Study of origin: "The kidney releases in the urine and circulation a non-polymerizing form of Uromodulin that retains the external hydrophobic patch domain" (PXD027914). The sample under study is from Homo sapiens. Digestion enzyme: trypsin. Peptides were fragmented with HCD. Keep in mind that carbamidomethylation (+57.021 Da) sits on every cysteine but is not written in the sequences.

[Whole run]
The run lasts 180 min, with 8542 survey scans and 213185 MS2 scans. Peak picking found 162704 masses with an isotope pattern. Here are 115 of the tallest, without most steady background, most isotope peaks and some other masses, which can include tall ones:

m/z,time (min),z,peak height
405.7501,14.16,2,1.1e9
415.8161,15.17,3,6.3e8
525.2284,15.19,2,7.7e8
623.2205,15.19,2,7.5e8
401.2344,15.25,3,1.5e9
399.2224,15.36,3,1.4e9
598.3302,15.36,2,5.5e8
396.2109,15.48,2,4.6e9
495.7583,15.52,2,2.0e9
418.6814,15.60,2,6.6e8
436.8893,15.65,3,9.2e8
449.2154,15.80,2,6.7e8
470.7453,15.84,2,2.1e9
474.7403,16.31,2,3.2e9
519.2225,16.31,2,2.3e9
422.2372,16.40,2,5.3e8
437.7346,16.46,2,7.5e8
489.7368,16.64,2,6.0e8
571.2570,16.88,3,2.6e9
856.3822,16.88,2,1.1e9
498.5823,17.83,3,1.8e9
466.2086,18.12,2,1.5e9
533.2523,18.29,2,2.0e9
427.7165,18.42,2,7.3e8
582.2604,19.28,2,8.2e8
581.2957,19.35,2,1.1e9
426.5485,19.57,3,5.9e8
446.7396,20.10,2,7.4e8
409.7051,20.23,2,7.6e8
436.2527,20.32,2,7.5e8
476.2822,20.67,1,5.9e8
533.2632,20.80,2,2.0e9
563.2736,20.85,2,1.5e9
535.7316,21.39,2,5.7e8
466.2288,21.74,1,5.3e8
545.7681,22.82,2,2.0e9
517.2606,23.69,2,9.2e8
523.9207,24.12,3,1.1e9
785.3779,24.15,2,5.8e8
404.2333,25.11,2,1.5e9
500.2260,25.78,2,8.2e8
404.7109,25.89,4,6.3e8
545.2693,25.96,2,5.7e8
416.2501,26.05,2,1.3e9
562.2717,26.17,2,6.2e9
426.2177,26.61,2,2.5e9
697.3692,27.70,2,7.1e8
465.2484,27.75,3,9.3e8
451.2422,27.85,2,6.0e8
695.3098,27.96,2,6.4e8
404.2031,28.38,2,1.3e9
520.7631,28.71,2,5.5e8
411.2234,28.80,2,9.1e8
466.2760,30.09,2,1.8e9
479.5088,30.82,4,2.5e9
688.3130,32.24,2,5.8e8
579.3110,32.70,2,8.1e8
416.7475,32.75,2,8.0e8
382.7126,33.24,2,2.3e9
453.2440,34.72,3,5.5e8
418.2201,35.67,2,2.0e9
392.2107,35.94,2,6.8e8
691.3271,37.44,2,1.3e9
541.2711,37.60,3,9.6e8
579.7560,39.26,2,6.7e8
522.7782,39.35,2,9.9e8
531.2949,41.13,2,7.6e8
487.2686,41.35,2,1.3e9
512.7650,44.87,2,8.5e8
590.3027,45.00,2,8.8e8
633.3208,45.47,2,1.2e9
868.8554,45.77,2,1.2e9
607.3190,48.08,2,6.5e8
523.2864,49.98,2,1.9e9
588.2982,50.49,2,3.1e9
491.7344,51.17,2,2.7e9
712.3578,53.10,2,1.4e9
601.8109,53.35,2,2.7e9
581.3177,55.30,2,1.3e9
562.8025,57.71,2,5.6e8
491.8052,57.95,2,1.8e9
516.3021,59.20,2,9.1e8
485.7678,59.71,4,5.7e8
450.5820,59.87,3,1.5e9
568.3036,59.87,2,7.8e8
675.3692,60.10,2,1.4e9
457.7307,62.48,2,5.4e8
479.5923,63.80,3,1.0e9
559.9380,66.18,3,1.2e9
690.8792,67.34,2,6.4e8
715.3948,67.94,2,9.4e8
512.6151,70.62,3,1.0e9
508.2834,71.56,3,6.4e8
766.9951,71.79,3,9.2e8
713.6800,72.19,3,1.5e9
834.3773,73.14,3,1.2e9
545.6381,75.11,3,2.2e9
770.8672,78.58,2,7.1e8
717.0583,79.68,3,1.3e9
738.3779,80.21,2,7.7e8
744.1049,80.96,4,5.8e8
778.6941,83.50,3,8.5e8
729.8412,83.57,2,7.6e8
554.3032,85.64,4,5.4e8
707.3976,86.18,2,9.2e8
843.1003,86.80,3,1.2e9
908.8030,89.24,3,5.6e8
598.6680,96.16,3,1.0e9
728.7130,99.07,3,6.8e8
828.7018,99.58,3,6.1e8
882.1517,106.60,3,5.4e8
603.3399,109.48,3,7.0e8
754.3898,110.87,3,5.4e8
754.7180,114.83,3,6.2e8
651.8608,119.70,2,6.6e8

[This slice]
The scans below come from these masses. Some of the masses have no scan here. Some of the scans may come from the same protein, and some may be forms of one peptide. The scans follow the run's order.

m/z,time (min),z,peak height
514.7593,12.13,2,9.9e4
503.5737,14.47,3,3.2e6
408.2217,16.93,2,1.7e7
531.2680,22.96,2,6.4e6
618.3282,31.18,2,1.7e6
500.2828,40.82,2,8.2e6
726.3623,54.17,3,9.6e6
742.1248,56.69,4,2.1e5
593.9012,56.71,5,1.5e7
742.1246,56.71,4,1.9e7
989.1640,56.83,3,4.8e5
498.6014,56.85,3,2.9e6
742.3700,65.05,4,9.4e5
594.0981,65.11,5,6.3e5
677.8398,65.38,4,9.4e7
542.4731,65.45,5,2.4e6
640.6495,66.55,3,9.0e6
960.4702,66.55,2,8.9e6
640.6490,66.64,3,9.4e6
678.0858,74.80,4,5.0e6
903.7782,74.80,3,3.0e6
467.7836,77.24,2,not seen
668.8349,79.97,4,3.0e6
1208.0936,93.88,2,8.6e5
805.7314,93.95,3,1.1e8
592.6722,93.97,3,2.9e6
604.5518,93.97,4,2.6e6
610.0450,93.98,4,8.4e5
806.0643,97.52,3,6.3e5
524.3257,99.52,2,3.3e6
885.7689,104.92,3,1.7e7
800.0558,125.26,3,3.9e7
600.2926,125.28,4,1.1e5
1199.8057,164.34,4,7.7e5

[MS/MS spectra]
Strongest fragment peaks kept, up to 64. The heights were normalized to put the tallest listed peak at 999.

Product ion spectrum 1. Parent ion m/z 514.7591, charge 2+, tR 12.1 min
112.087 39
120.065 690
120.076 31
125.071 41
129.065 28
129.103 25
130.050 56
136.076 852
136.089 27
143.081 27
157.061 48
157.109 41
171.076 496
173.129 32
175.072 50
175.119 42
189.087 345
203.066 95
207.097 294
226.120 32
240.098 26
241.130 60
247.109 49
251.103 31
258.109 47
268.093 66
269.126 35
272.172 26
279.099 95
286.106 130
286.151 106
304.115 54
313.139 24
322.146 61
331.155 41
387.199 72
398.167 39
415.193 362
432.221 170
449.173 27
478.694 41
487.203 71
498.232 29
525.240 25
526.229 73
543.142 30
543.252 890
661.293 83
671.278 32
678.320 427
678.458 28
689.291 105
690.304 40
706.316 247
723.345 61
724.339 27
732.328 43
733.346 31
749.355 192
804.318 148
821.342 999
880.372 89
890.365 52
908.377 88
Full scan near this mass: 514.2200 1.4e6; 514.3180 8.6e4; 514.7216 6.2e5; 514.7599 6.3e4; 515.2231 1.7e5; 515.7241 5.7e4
Leading candidate: (ac)-QSREDVPR (prob. 90%)
Interpreted peaks: immonium R-NH3 (112.09); a1 (143.08); y1-H2O (157.11); b1 (171.08); y1 (175.12); b2-H2O (240.10); b2 (258.11); y2 (272.17); b4-H2O (525.24); b4-NH3 (526.23); b4 (543.25)

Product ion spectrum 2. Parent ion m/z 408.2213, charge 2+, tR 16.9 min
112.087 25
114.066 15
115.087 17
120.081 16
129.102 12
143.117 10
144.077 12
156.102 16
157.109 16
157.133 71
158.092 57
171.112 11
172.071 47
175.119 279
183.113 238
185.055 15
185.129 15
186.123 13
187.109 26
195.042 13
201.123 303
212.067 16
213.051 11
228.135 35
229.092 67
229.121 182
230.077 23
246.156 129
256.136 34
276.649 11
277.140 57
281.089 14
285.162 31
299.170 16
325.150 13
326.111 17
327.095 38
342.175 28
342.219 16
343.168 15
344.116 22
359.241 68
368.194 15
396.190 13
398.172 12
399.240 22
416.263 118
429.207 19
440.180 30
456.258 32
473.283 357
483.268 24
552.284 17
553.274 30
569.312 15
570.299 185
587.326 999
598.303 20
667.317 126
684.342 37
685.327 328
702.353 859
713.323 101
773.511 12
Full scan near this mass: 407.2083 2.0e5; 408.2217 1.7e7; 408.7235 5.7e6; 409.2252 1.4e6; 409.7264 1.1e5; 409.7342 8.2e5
Leading candidate: LDNGGLAR (prob. 99%)
Interpreted peaks: immonium R-NH3 (112.09); internal GL-CO (143.12); internal NG-CO (144.08); y1-H2O (157.11); internal LA-CO (157.13); y1-NH3 (158.09); internal GL (171.11); internal NG (172.07); y1 (175.12); internal LA (185.13); a2 (201.12); internal GGL (228.14); internal NGG (229.09); b2 (229.12); internal DN (230.08); y2 (246.16); internal GGLA (299.17); b3-H2O (325.15); internal NGGL (342.18); y3-NH3 (342.22); y3 (359.24); y4-NH3 (399.24); y4 (416.26); b5-NH3 (440.18); y5-NH3 (456.26); y5 (473.28); b6-H2O (552.28); y6 (587.33); y7-H2O (684.34); y7-NH3 (685.33); y7 (702.35)

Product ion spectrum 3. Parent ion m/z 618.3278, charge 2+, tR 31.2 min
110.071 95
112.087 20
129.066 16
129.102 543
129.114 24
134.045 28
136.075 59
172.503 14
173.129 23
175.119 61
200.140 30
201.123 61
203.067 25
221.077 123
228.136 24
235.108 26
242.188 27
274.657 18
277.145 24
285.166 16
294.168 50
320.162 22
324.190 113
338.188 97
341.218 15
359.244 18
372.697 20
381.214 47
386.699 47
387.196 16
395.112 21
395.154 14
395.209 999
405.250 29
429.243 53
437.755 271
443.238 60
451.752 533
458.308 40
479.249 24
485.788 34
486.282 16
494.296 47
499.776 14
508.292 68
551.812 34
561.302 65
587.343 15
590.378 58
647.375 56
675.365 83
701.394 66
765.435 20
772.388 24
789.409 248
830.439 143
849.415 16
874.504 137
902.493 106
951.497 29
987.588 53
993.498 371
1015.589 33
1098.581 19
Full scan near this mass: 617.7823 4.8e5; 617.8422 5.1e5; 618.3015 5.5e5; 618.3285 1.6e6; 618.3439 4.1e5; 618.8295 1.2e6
Leading candidate: HRQGPVNLLSD (prob. 99%)
Interpreted peaks: immonium H (110.07); immonium R-NH3 (112.09); immonium R (129.11); y1 (134.05); internal LS-CO (173.13); internal NL-CO (200.14); internal LS (201.12); y2-H2O (203.07); y2 (221.08); internal NL (228.14); b2-NH3 (277.15); internal RQ (285.17); b2 (294.17); b6++ (338.19); internal NLL (341.22); b7-NH3++ (386.70); b7++ (395.21); b8-NH3++ (443.24); b8++ (451.75); b4 (479.25); b9-NH3++ (499.78); b9++ (508.29); b10++ (551.81); a6 (647.38); b6 (675.37); b7-NH3 (772.39); b7 (789.41); a8 (874.50); b8 (902.49); a9 (987.59); b9 (1015.59); y10 (1098.58)

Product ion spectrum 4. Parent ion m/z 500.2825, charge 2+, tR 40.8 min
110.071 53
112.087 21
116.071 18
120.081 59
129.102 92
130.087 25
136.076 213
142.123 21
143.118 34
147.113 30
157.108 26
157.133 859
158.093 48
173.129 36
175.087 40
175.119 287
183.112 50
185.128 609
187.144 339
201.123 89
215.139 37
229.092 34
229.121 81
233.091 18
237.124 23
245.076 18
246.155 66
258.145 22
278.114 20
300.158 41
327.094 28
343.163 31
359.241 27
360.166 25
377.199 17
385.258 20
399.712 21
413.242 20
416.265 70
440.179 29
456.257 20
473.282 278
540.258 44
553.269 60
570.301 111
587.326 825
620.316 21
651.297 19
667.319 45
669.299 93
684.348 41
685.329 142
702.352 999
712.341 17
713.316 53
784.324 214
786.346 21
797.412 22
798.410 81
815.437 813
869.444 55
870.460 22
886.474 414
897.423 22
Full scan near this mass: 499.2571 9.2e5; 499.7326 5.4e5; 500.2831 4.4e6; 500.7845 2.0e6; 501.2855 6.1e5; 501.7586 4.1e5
Relative to scan 2, the neutral mass is about 184.12 Da heavier. Shared peaks include that scan's y1, y2, y3, y4, y5, y6 and y7. Moved by the same mass: that scan's b2 to 413.24 (b4 here).
Leading candidate: LALDNGGLAR (prob. 99%)
Interpreted peaks: immonium R-NH3 (112.09); y1-H2O (157.11); a2 (157.13); y1-NH3 (158.09); y1 (175.12); b2 (185.13); internal NGG (229.09); y2 (246.16); internal ALD (300.16); y7-NH3++ (343.16); y3 (359.24); y8-NH3++ (399.71); b4 (413.24); y4 (416.27); y5-NH3 (456.26); y5 (473.28); y6-NH3 (570.30); y6 (587.33); y7-H2O (684.35); y7-NH3 (685.33); y7 (702.35); y8-NH3 (798.41); y8 (815.44); y9-NH3 (869.44); y9 (886.47)

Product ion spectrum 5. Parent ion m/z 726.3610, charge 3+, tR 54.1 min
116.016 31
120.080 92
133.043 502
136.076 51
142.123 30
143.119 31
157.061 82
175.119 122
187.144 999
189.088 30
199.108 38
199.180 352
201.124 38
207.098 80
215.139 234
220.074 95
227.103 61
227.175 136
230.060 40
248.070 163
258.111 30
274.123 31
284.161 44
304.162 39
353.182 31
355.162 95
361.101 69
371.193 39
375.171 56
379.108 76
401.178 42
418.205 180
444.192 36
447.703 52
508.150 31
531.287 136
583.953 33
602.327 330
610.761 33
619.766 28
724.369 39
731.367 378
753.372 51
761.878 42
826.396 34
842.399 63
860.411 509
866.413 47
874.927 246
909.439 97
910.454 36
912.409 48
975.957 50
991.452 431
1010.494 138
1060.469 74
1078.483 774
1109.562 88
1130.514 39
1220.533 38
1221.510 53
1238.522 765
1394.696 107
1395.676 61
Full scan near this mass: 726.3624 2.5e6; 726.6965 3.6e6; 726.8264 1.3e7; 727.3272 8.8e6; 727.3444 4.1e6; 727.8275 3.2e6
Leading candidate: LLSDPEQGVEVTGQYEREK (prob. 99%)
Interpreted peaks: immonium Y (136.08); a2 (199.18); b2 (227.18); y6-NH3++ (418.21); y5 (724.37); y13-NH3++ (753.37); y13++ (761.88); y14++ (826.40); y15-NH3++ (866.41); y15++ (874.93); y7 (909.44); y17++ (975.96); y8 (1010.49); y9 (1109.56); y12 (1394.70)

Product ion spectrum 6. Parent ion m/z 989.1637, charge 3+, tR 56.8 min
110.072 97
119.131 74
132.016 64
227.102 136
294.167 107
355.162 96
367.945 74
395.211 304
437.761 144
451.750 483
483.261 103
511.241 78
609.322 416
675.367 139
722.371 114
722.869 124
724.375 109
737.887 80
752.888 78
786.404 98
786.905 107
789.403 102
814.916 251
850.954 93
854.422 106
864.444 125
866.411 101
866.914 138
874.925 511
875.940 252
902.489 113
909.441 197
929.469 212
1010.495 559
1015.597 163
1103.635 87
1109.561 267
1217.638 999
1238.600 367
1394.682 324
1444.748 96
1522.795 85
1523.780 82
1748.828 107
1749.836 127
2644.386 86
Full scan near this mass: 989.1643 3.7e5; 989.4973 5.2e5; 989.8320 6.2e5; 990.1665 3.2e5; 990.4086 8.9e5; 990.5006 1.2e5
Against scan 5, the neutral mass is about 788.41 Da heavier. The peaks in common include scan 5's y5, y7, y8, y9, y12 and y15++. Moved by the same mass: scan 5's b2 to 1015.60 (b9 here).
Leading candidate: HRQGPVNLLSDPEQGVEVTGQYEREK (prob. 99%)
Interpreted peaks: immonium H (110.07); internal PE (227.10); b2 (294.17); internal PEQ (355.16); b7++ (395.21); b8++ (451.75); b11++ (609.32); b6 (675.37); b13++ (722.37); b13++ isotope (722.87); y5 (724.38); b14++ (786.40); b14++ isotope (786.91); b7 (789.40); b15++ (814.92); b16++ (864.44); y15-NH3++ (866.41); y15-NH3++ isotope (866.91); y15++ (874.93); b8 (902.49); y7 (909.44); y8 (1010.50); b9 (1015.60); y9 (1109.56); b11 (1217.64); y10 (1238.60); y12 (1394.68); y15 (1748.83); y15 isotope (1749.84)

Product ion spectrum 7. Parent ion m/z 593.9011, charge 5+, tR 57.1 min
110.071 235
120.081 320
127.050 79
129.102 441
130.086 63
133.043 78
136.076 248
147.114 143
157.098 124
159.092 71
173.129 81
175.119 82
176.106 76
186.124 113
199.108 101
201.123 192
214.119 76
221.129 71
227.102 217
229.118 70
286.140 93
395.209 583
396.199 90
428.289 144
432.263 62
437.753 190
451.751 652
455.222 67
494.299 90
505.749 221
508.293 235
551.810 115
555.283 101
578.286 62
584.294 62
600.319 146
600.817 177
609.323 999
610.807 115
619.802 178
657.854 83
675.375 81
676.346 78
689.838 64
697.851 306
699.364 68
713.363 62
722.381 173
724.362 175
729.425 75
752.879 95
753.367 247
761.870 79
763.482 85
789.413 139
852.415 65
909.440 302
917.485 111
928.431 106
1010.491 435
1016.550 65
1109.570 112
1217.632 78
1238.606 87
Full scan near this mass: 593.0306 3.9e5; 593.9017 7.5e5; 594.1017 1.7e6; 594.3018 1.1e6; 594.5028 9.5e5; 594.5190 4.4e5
Same neutral mass as scan 6, at another charge and at about the same time. Recurring here: scan 6's b11, b11++, b13++, y5, y7, y8, y9 and y10.
Leading candidate: HRQGPVNLLSDPEQGVEVTGQYEREK (prob. 99%)
Interpreted peaks: immonium H (110.07); y1-H2O (129.10); y1-NH3 (130.09); immonium Y (136.08); y1 (147.11); internal GV (157.10); internal LS-CO (173.13); internal VN-CO (186.12); internal PE-CO (199.11); internal LS (201.12); internal VN (214.12); internal PE (227.10); internal VE (229.12); internal GVE (286.14); b7++ (395.21); y3 (432.26); b8++ (451.75); y7++ (455.22); y8++ (505.75); b9++ (508.29); b10++ (551.81); y9++ (555.28); b11-H2O++ (600.32); b11-NH3++ (600.82); b11++ (609.32); y10-H2O++ (610.81); y10++ (619.80); b12++ (657.85); b6 (675.38); y12++ (697.85); b13-H2O++ (713.36); b13++ (722.38); y5 (724.36); y13-H2O++ (752.88); y13-NH3++ (753.37); y13++ (761.87); b7 (789.41); y6 (852.42); y7 (909.44); y8 (1010.49); y9 (1109.57); b11 (1217.63); y10 (1238.61)

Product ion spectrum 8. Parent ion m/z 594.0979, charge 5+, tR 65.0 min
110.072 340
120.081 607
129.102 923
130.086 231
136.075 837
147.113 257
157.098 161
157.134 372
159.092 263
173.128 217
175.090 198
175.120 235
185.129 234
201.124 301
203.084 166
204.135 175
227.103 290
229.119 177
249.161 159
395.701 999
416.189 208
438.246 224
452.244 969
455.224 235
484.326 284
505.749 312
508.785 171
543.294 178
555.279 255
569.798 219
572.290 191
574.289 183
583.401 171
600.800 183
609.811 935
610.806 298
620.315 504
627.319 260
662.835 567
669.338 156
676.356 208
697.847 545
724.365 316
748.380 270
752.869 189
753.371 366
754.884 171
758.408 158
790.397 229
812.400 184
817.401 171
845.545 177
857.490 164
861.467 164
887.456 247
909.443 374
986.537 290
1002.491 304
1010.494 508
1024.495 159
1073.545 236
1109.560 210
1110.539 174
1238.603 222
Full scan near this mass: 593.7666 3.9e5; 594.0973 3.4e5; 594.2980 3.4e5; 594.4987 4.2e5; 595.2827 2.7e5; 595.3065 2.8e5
Against scan 6, the neutral mass is about 0.98 Da heavier. Shared peaks include that scan's y5, y7, y8, y9 and y10. Shifted by that mass, divided by the ion's charge: scan 6's b6 to 676.36, b7 to 790.40, b7++ to 395.70, b8++ to 452.24, b11++ to 609.81.
Leading candidate: HRQ(deam)GPVNLLSDPEQGVEVTGQYEREK (prob. 65%); HRQGPVN(deam)LLSDPEQGVEVTGQYEREK (prob. 25%)
Same sequence; the site is what is uncertain.
Interpreted peaks for the first candidate: immonium H (110.07); y1-H2O (129.10); y1-NH3 (130.09); immonium Y (136.08); y1 (147.11); internal GV (157.10); internal LS-CO (173.13); internal LS (201.12); internal PE (227.10); internal VE (229.12); b7++ (395.70); b8++ (452.24); y7++ (455.22); y8++ (505.75); b9++ (508.79); y4-H2O (543.29); y9++ (555.28); b11++ (609.81); y10-H2O++ (610.81); y11++ (669.34); b6 (676.36); y12++ (697.85); y5 (724.37); b21+++ (748.38); y13-H2O++ (752.87); y13-NH3++ (753.37); b7 (790.40); y14-H2O++ (817.40); y7 (909.44); y8 (1010.49); y9 (1109.56); y10 (1238.60)

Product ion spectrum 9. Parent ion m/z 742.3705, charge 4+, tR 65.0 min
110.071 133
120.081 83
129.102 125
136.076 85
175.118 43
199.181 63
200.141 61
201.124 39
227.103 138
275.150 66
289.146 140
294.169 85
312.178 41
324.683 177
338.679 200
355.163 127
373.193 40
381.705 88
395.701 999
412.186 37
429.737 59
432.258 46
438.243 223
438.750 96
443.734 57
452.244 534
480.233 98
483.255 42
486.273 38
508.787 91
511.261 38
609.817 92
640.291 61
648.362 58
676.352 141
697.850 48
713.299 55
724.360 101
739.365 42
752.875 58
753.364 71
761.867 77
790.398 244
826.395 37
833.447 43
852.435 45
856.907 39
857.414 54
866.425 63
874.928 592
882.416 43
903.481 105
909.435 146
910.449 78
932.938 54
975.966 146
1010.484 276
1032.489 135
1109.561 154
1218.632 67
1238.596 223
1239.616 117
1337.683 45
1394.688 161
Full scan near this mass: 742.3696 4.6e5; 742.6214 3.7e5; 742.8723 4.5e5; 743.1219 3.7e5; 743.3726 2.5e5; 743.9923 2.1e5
Relative to scan 6, the neutral mass is about 0.98 Da heavier. Recurring here: scan 6's b2, y5, y7, y8, y9, y10, y12 and y15++. Shifted by that mass, divided by the ion's charge: that scan's b6 to 676.35, b7 to 790.40, b7++ to 395.70, b8 to 903.48, b8++ to 452.24.
Leading candidate: HRQ(deam)GPVNLLSDPEQGVEVTGQYEREK (prob. 95%)
Interpreted peaks: immonium H (110.07); y1-H2O (129.10); immonium Y (136.08); internal LS (201.12); internal PE (227.10); b5++ (289.15); b2 (294.17); b6++ (338.68); internal PEQ (355.16); b7++ (395.70); internal PEQG (412.19); y3 (432.26); b8-NH3++ (443.73); b8++ (452.24); b4 (480.23); b9++ (508.79); b11++ (609.82); internal PEQGVE (640.29); a6 (648.36); b6 (676.35); y12++ (697.85); y5 (724.36); y13-H2O++ (752.88); y13-NH3++ (753.36); y13++ (761.87); b7 (790.40); y14++ (826.40); y6 (852.44); y15-NH3++ (866.43); y15++ (874.93); b8 (903.48); y7 (909.44); y17++ (975.97); y8 (1010.48); y18++ (1032.49); y9 (1109.56); b11 (1218.63); y10 (1238.60); y11 (1337.68); y12 (1394.69)

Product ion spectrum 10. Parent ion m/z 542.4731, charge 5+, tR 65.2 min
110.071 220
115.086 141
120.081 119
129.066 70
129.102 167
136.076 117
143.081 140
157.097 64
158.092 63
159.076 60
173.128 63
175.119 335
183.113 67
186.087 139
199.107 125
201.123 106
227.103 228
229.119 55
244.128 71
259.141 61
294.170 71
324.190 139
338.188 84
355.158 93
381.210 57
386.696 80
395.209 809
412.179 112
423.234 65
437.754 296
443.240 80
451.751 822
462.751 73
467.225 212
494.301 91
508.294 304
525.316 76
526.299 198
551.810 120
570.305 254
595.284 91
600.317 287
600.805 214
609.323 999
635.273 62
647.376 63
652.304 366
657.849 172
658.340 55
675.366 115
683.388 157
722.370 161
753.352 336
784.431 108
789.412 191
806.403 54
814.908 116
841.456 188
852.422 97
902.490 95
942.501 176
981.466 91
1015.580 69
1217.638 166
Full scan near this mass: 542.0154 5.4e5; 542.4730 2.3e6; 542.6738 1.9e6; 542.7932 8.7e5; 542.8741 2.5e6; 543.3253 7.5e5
Against scan 7, the neutral mass is about 257.14 Da lighter. Recurring here: that scan's b7++, b8++, b9++, b10++, b11, b11++, b12++ and b13++. Shifted by that mass: scan 7's y3 to 175.12 (y1 here), y5 to 467.23 (y3 here), y6 to 595.28 (y4 here), y7 to 652.30 (y5 here), y8 to 753.35 (y6 here).
Leading candidate: HRQGPVNLLSDPEQGVEVTGQYER (prob. 99%)
Interpreted peaks: immonium H (110.07); internal GV-CO (129.10); immonium Y (136.08); internal GV (157.10); y1-NH3 (158.09); internal TG (159.08); internal LS-CO (173.13); y1 (175.12); internal LS-H2O (183.11); internal QG (186.09); internal PE-CO (199.11); internal LS (201.12); internal PE (227.10); internal VE (229.12); b2 (294.17); b6++ (338.19); internal PEQ (355.16); b7-NH3++ (386.70); b7++ (395.21); b8-NH3++ (443.24); b8++ (451.75); y3 (467.23); b9++ (508.29); b10++ (551.81); y4 (595.28); b11-H2O++ (600.32); b11-NH3++ (600.81); b11++ (609.32); y5-NH3 (635.27); a6 (647.38); y5 (652.30); b12++ (657.85); b6-NH3 (658.34); b6 (675.37); b13++ (722.37); y6 (753.35); b7 (789.41); b15-NH3++ (806.40); b15++ (814.91); y7 (852.42); b8 (902.49); y8 (981.47); b9 (1015.58); b11 (1217.64)

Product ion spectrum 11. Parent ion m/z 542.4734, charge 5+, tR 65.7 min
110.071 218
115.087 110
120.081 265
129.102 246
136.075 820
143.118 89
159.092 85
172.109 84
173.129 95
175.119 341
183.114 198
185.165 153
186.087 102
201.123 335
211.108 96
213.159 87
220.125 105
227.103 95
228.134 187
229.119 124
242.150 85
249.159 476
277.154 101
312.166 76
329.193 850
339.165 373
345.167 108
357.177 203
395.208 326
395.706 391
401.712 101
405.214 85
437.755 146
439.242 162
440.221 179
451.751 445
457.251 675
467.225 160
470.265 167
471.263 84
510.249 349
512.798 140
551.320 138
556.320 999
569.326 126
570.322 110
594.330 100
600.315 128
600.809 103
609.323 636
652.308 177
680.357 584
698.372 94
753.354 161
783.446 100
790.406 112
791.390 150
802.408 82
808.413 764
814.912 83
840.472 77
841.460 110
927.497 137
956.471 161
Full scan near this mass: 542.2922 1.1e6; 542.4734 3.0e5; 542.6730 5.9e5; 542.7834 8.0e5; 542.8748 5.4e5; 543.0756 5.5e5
Same precursor as scan 10. The peaks in common include scan 10's b7++, b8++, b11++, b15++, y1, y3, y5 and y6.
Leading candidate: HRQGPVNLLSDPEQGVEVTGQYER (prob. 90%)
Interpreted peaks: immonium H (110.07); immonium Y (136.08); y1 (175.12); b7++ (395.21); internal RQGP (439.24); b8++ (451.75); y3 (467.23); b11-H2O++ (600.32); b11-NH3++ (600.81); b11++ (609.32); y5 (652.31); y6 (753.35); b22+++ (802.41); b15++ (814.91)

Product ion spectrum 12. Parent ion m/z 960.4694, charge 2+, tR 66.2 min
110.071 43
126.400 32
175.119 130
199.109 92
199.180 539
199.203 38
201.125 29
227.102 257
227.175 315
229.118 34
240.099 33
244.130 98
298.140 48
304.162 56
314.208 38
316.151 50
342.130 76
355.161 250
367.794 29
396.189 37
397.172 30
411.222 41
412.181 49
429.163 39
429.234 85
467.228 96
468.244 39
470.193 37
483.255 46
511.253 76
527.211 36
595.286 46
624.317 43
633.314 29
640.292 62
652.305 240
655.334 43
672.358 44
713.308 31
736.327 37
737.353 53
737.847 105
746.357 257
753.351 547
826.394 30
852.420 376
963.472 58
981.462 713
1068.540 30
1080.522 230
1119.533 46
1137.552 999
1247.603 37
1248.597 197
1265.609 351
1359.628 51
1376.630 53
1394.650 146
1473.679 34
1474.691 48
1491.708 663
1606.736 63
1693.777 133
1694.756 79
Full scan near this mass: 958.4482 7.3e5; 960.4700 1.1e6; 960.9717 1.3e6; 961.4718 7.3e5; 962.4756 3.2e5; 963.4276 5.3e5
Against scan 5, this peptide measures about 257.14 Da lighter. Recurring here: that scan's b2. Shifted by that mass: scan 5's y5 to 467.23 (y3 here), y7 to 652.31 (y5 here), y8 to 753.35 (y6 here), y9 to 852.42 (y7 here), y12 to 1137.55 (y10 here).
Leading candidate: LLSDPEQGVEVTGQYER (prob. 99%)
Interpreted peaks: y1 (175.12); internal PE-CO (199.11); a2 (199.18); internal LS (201.13); internal PE (227.10); b2 (227.18); internal VE (229.12); internal LSD-H2O (298.14); y2 (304.16); b3 (314.21); internal LSD (316.15); internal DPE (342.13); internal PEQ (355.16); b4-H2O (411.22); internal PEQG (412.18); internal SDPE (429.16); b4 (429.23); y3 (467.23); internal PEQGV (511.25); y4 (595.29); y11++ (633.31); internal PEQGVE (640.29); y5 (652.31); b6 (655.33); y6-NH3 (736.33); y13-H2O++ (737.35); y13-NH3++ (737.85); y13++ (746.36); y6 (753.35); y7 (852.42); y8 (981.46); y9 (1080.52); y10-H2O (1119.53); y10 (1137.55); y11-H2O (1247.60); y11-NH3 (1248.60); y11 (1265.61); y12-H2O (1376.63); y12 (1394.65); y13-NH3 (1474.69); y13 (1491.71); y14 (1606.74); y15 (1693.78)

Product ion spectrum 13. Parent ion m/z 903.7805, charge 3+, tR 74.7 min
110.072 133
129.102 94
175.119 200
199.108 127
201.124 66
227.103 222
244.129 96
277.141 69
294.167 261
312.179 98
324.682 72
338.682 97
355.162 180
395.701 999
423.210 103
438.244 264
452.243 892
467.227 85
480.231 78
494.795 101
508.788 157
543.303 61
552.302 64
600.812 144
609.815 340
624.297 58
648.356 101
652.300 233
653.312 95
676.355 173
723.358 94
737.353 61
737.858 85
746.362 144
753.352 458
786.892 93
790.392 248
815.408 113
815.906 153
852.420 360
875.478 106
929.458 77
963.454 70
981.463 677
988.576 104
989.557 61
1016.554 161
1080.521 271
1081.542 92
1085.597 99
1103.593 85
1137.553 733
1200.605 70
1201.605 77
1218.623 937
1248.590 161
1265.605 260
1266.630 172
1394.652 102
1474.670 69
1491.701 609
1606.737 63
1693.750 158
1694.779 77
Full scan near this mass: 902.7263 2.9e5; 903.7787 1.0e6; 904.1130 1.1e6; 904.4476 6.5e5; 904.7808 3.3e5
Compared with scan 11, the neutral mass is about 0.99 Da heavier. The peaks in common include that scan's y1, y3, y5 and y6. Shifted by that mass, divided by the ion's charge: scan 11's b7++ to 395.70, b8++ to 452.24, b11++ to 609.82, b15++ to 815.41.
Leading candidate: HRQ(deam)GPVNLLSDPEQGVEVTGQYER (prob. 98%)
Interpreted peaks: immonium H (110.07); y1 (175.12); internal PE-CO (199.11); internal LS (201.12); internal PE (227.10); b2-NH3 (277.14); b2 (294.17); b6++ (338.68); internal PEQ (355.16); b7++ (395.70); b3 (423.21); b8++ (452.24); y3 (467.23); b4 (480.23); b9++ (508.79); b10-H2O++ (543.30); b10++ (552.30); b11-H2O++ (600.81); b11++ (609.82); y11-H2O++ (624.30); a6 (648.36); y5 (652.30); b6 (676.36); y13-H2O++ (737.35); y13-H2O++ isotope (737.86); y13++ (746.36); y6 (753.35); b14++ (786.89); b7 (790.39); b15++ (815.41); b15++ isotope (815.91); y7 (852.42); b17++ (929.46); y8-H2O (963.45); y8 (981.46); b9 (1016.55); y9 (1080.52); b10 (1103.59); y10 (1137.55); b11-H2O (1200.61); b11-NH3 (1201.61); b11 (1218.62); y11-NH3 (1248.59); y11 (1265.61); y12 (1394.65); y13-NH3 (1474.67); y13 (1491.70); y14 (1606.74); y15 (1693.75)

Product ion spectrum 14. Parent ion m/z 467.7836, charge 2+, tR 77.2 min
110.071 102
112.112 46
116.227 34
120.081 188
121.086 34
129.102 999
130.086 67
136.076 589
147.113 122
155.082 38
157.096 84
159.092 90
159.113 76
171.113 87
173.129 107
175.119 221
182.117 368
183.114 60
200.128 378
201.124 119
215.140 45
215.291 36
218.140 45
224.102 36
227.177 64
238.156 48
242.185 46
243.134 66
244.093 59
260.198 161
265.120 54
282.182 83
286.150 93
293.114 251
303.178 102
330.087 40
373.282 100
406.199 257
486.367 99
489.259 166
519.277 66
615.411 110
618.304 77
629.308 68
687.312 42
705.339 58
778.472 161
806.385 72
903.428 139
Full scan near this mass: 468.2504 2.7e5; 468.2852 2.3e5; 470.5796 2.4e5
Leading candidate: GVYELLLK (prob. 99%)
Interpreted peaks: a2 (129.10); y1-NH3 (130.09); immonium Y (136.08); y1 (147.11); b2 (157.10); y2-H2O (242.19); y2 (260.20); y3 (373.28); internal YEL (406.20); y4 (486.37); y5 (615.41); y6 (778.47)

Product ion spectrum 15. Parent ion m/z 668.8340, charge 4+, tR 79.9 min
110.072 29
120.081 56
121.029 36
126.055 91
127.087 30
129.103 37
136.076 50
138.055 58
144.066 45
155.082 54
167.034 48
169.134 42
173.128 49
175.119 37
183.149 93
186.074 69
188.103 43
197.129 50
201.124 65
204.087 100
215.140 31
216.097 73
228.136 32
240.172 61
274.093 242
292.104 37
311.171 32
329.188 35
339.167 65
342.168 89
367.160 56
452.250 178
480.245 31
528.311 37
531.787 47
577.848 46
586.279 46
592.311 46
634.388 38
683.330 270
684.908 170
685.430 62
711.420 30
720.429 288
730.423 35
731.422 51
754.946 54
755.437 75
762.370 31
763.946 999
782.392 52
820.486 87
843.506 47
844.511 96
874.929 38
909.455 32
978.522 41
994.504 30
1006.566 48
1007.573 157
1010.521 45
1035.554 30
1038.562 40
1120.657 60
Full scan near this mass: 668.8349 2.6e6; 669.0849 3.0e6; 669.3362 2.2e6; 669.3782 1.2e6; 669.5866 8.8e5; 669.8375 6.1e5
Leading candidate: QGPVNLLSDPEQGVEVTGQYEREK (prob. 60%)
Interpreted peaks: y1-H2O (129.10); immonium Y (136.08); b6-NH3 (592.31); y15++ (874.93); y7 (909.46)

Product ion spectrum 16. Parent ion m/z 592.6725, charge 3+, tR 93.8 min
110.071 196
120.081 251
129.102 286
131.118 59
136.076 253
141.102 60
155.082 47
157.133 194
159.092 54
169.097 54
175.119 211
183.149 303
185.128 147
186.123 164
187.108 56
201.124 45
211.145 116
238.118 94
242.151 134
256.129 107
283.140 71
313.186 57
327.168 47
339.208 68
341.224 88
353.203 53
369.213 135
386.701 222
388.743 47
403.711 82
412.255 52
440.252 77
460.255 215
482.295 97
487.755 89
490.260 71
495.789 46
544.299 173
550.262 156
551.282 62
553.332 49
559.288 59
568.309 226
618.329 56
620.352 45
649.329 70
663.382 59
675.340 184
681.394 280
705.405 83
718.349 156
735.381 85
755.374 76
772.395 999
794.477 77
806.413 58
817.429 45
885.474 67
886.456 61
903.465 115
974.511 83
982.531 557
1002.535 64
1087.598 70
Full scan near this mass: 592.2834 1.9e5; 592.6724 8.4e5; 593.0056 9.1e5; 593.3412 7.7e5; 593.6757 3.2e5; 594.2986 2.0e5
Leading candidate: IQAPSAILPLPGQSVER (prob. 99%)
Interpreted peaks: y1 (175.12); internal APS-H2O (238.12); b2 (242.15); internal APS (256.13); internal PGQ (283.14); b3 (313.19); internal APSA (327.17); internal PSAI (369.21); y7++ (386.70); internal PSAIL (482.30); y4 (490.26); b6-NH3 (551.28); b6 (568.31); b7-H2O (663.38); y6 (675.34); b7 (681.39); y7-NH3 (755.37); y7 (772.40); b8 (794.48); y8 (885.47); y9 (982.53)

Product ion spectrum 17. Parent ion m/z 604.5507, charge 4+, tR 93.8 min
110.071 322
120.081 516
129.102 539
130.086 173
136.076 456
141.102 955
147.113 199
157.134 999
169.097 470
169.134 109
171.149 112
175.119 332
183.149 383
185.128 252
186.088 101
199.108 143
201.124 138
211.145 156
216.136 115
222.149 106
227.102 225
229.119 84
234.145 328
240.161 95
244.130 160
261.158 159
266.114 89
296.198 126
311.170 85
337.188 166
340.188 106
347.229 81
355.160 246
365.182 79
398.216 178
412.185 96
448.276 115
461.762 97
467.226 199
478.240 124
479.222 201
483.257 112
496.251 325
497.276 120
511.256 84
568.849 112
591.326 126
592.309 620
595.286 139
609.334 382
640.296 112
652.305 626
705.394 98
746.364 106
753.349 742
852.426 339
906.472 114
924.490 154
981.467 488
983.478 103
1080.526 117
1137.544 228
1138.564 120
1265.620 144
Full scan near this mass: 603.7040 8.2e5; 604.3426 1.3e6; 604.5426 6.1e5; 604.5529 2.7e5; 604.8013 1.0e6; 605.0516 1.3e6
Against scan 10, the neutral mass is about 293.16 Da lighter. Shared peaks include that scan's y1, y3, y4, y5, y6, y7 and y8. Moved by the same mass: scan 10's b7 to 496.25 (b5 here), b8 to 609.33 (b6 here), b11 to 924.49 (b9 here).
Leading candidate: QGPVNLLSDPEQGVEVTGQYER (prob. 99%)
Interpreted peaks: immonium Y (136.08); y1 (175.12); b2 (186.09); internal PE-CO (199.11); internal LS (201.12); internal PE (227.10); internal VE (229.12); b3-NH3 (266.11); internal PVN (311.17); internal PEQ (355.16); b4-NH3 (365.18); internal PEQG (412.19); y3 (467.23); b5-H2O (478.24); b5-NH3 (479.22); b5 (496.25); internal PEQGV (511.26); b6-H2O (591.33); b6-NH3 (592.31); y4 (595.29); b6 (609.33); internal PEQGVE (640.30); y5 (652.31); b7-NH3 (705.39); y13++ (746.36); y6 (753.35); y7 (852.43); b9-H2O (906.47); b9 (924.49); y8 (981.47); y9 (1080.53); y10 (1137.54); y11 (1265.62)

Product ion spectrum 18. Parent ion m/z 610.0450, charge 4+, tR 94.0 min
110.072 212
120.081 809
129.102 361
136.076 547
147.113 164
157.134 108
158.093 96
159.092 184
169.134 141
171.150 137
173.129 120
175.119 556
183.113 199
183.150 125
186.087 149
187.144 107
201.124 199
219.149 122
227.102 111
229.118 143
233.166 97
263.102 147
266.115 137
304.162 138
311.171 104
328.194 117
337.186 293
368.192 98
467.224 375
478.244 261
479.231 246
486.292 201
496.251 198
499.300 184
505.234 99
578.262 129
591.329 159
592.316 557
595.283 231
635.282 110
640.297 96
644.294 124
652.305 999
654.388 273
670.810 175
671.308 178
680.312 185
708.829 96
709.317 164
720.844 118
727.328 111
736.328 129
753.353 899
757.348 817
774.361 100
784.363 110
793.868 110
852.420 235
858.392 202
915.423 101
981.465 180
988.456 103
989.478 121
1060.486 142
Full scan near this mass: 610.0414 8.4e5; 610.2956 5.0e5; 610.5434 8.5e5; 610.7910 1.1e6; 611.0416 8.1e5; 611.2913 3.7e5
Against scan 17, this peptide measures about 21.98 Da heavier. Shared peaks include scan 17's b5, y1, y3, y4, y5, y6, y7 and y8. Moved by the same mass, divided by the ion's charge: scan 17's y13++ to 757.35.
Leading candidate: QGPVNLLSDPEQGVEVTGQYER with a sodium ion in place of a proton (+21.982 Da); the site is not settled (prob. 90%)
Interpreted peaks: immonium Y (136.08); a2 (158.09); internal LS-CO (173.13); y1 (175.12); internal LS-H2O (183.11); b2 (186.09); internal LS (201.12); internal VE (229.12); b3-NH3 (266.12); y2 (304.16); internal PVN (311.17); internal GPVN (368.19); y3 (467.22); b5-H2O (478.24); b5-NH3 (479.23); b5 (496.25); y4-NH3 (578.26); b6-H2O (591.33); b6-NH3 (592.32); y4 (595.28); y5-NH3 (635.28); y5 (652.31); y12++ (708.83); y6-NH3 (736.33); y6 (753.35); y13++ (757.35); y7 (852.42); y8 (981.47)

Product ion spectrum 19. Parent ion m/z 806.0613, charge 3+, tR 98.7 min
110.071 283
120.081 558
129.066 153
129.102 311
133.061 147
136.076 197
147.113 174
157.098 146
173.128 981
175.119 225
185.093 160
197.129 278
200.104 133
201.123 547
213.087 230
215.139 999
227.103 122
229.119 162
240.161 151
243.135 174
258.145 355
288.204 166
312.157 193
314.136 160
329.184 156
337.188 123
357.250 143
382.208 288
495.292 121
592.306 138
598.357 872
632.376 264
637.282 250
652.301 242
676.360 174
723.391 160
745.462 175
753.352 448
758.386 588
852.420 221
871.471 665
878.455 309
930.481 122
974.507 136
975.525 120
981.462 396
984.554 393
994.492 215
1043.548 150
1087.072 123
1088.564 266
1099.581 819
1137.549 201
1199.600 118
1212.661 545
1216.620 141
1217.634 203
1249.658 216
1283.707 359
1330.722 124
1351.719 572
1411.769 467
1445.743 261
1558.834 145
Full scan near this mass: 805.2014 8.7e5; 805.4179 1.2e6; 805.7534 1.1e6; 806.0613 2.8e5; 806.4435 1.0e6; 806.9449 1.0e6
Relative to scan 17, the neutral mass is about 0.99 Da heavier. The peaks in common include scan 17's y1, y5, y6, y7, y8 and y10.
Leading candidate: QGPVN(deam)LLSDPEQGVEVTGQYER (prob. 60%); QGPVNLLSDPEQGVEVTGQYER selected as M+1 (prob. 10%); QGPVNLLSDPEQ(deam)GVEVTGQYER (prob. 10%)
Interpreted peaks for the first candidate: immonium Y (136.08); y1 (175.12); b4 (382.21); b6-H2O (592.31); y5 (652.30); y6 (753.35); y7 (852.42); y8 (981.46); y10 (1137.55)

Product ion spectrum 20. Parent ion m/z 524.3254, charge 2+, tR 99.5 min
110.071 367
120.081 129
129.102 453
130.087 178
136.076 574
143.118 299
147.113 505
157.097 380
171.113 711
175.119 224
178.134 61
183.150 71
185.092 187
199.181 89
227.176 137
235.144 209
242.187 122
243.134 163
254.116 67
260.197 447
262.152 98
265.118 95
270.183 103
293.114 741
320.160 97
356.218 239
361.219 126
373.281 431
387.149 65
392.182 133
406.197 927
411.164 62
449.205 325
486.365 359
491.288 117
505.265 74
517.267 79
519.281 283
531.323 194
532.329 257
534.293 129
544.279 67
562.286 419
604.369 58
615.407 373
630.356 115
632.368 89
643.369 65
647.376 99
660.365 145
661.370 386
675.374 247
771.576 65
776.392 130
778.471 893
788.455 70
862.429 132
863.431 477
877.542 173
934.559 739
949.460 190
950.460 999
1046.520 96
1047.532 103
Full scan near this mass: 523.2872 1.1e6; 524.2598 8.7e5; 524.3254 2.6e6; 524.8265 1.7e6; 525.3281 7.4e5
Relative to scan 14, the neutral mass is about 113.08 Da heavier. The peaks in common include that scan's y1, y2, y3, y4, y5 and y6. Shifted by that mass: that scan's b2 to 270.18 (b3 here).
Leading candidate: LGVYELLLK (prob. 99%)
Interpreted peaks: y1-H2O (129.10); y1-NH3 (130.09); immonium Y (136.08); a2 (143.12); y1 (147.11); internal GV (157.10); b2 (171.11); internal LL-CO (199.18); internal LL (227.18); a3 (242.19); internal EL (243.13); y2 (260.20); internal YE-CO (265.12); b3 (270.18); internal YE (293.11); internal GVY (320.16); internal ELL (356.22); y3 (373.28); internal VYE (392.18); internal YEL (406.20); internal GVYE (449.21); y4 (486.37); internal VYEL (505.27); internal YELL (519.28); a5 (534.29); b5-H2O (544.28); b5 (562.29); y5 (615.41); a6 (647.38); b6 (675.37); y6 (778.47); b7 (788.46); y7 (877.54); y8 (934.56)

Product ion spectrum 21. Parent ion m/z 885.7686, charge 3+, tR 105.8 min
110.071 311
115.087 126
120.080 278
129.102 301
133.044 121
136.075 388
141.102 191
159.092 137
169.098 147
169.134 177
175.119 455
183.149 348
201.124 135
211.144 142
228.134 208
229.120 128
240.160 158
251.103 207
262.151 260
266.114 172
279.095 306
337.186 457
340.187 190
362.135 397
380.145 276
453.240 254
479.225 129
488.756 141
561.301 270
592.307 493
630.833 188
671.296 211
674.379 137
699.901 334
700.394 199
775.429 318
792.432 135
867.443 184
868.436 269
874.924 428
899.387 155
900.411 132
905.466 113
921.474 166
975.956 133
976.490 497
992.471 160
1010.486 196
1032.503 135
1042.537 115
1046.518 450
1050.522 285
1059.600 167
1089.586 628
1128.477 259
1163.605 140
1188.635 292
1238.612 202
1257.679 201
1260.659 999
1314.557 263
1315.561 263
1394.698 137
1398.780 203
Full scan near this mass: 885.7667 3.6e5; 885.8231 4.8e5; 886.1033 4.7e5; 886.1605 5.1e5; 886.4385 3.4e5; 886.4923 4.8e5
Against scan 7, the neutral mass is about 310.19 Da lighter. Recurring here: that scan's y8 and y10. Moved by the same mass: scan 7's b7 to 479.23 (b5 here).
Leading candidate: (pyro)-QGPVNLLSDPEQGVEVTGQYEREK (prob. 90%)
Interpreted peaks: y1-H2O (129.10); immonium Y (136.08); b3 (266.11); b5 (479.23); y4 (561.30); b6 (592.31); b8 (792.43); y15++ (874.92); y17++ (975.96); y8-H2O (992.47); y8 (1010.49); y18++ (1032.50); y10 (1238.61); y12 (1394.70)

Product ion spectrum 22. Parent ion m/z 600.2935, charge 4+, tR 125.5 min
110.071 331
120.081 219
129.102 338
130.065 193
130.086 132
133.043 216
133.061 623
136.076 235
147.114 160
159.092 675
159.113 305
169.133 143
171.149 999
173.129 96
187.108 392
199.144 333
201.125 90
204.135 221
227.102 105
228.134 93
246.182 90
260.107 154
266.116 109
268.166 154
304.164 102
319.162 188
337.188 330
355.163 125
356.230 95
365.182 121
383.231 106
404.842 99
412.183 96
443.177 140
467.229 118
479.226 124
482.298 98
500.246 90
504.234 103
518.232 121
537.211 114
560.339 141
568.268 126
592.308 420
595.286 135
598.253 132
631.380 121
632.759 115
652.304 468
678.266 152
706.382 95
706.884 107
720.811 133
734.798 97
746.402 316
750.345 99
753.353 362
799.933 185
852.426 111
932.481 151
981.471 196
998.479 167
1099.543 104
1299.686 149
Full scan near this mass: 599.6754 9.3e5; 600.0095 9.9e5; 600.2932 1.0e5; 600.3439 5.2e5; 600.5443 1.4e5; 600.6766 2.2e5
Against scan 17, this peptide measures about 17.03 Da lighter. Recurring here: scan 17's y3, y4, y5, y6, y7 and y8. Shifted by that mass: that scan's b5 to 479.23, b6 to 592.31.
Leading candidate: (pyro)-QGPVNLLSDPEQGVEVTGQYER (prob. 99%)
Interpreted peaks: immonium Y (136.08); b3 (266.12); y2 (304.16); a4 (337.19); b4 (365.18); y3 (467.23); b5 (479.23); b6 (592.31); y4 (595.29); y5 (652.30); y6 (753.35); y7 (852.43); y8 (981.47)

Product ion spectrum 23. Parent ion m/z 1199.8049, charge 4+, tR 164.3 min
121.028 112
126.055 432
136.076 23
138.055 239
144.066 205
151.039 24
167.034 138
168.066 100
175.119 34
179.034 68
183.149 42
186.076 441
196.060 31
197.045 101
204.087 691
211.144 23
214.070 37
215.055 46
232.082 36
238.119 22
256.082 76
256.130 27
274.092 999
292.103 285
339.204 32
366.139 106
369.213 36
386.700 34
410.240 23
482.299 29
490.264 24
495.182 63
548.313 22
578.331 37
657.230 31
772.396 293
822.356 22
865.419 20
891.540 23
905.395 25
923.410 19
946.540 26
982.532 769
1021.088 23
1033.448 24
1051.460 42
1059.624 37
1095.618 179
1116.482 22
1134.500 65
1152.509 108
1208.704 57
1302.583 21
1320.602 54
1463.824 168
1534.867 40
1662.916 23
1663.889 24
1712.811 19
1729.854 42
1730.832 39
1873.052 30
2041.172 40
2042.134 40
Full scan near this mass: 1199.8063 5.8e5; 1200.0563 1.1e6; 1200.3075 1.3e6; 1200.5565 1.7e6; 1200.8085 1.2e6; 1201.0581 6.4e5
Leading candidate: none found

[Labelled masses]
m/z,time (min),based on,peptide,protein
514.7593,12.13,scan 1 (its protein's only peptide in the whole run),(ac)-QSREDVPR,KBTBD7 (rests on one peptide)
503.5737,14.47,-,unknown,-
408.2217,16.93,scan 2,LDNGGLAR,ITIH4
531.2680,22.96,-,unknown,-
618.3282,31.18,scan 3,HRQGPVNLLSD,ITIH4
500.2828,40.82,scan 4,LALDNGGLAR,ITIH4
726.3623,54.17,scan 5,LLSDPEQGVEVTGQYEREK,ITIH4
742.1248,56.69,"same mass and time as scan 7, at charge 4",HRQGPVNLLSDPEQGVEVTGQYEREK,ITIH4
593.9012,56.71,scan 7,HRQGPVNLLSDPEQGVEVTGQYEREK,ITIH4
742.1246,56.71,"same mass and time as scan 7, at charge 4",HRQGPVNLLSDPEQGVEVTGQYEREK,ITIH4
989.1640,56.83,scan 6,HRQGPVNLLSDPEQGVEVTGQYEREK,ITIH4
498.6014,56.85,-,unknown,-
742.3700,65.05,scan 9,HRQ(deam)GPVNLLSDPEQGVEVTGQYEREK,ITIH4
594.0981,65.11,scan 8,HRQ(deam)GPVNLLSDPEQGVEVTGQYEREK (site uncertain),ITIH4
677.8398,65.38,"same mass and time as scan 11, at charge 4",HRQGPVNLLSDPEQGVEVTGQYER,ITIH4
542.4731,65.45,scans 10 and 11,HRQGPVNLLSDPEQGVEVTGQYER,ITIH4
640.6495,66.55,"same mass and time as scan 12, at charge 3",LLSDPEQGVEVTGQYER,ITIH4
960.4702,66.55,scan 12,LLSDPEQGVEVTGQYER,ITIH4
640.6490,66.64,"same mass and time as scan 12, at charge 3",LLSDPEQGVEVTGQYER,ITIH4
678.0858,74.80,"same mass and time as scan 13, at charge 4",HRQ(deam)GPVNLLSDPEQGVEVTGQYER,ITIH4
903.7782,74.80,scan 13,HRQ(deam)GPVNLLSDPEQGVEVTGQYER,ITIH4
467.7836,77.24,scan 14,GVYELLLK,ITIH4
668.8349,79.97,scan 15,QGPVNLLSDPEQGVEVTGQYEREK (uncertain),"ITIH4, if the peptide is right"
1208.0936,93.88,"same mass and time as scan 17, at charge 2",QGPVNLLSDPEQGVEVTGQYER,ITIH4
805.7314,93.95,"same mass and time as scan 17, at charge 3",QGPVNLLSDPEQGVEVTGQYER,ITIH4
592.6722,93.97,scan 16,IQAPSAILPLPGQSVER,ITIH4
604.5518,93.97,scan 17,QGPVNLLSDPEQGVEVTGQYER,ITIH4
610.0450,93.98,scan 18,"QGPVNLLSDPEQGVEVTGQYER plus a sodium ion in place of a proton (+21.982 Da), site not determined",ITIH4
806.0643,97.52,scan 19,QGPVN(deam)LLSDPEQGVEVTGQYER (uncertain),"ITIH4, if the peptide is right"
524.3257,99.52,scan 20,LGVYELLLK,ITIH4
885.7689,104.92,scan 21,(pyro)-QGPVNLLSDPEQGVEVTGQYEREK,ITIH4
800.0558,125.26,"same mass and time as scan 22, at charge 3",(pyro)-QGPVNLLSDPEQGVEVTGQYER,ITIH4
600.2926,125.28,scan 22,(pyro)-QGPVNLLSDPEQGVEVTGQYER,ITIH4
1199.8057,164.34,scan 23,unknown,-

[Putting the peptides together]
- Scans 2, 3, 4, 5, 6, 7, 8, 9, 10, 11, 12, 13, 14, 16, 17, 18, 20, 21 and 22: 12 peptides of Inter-alpha-trypsin inhibitor heavy chain H4 (ITIH4, Q14624). These scans cover residues 154-162, 429-438, 729-745 and 752-777 of its 930 residues. Scans 15 and 19 may belong here too.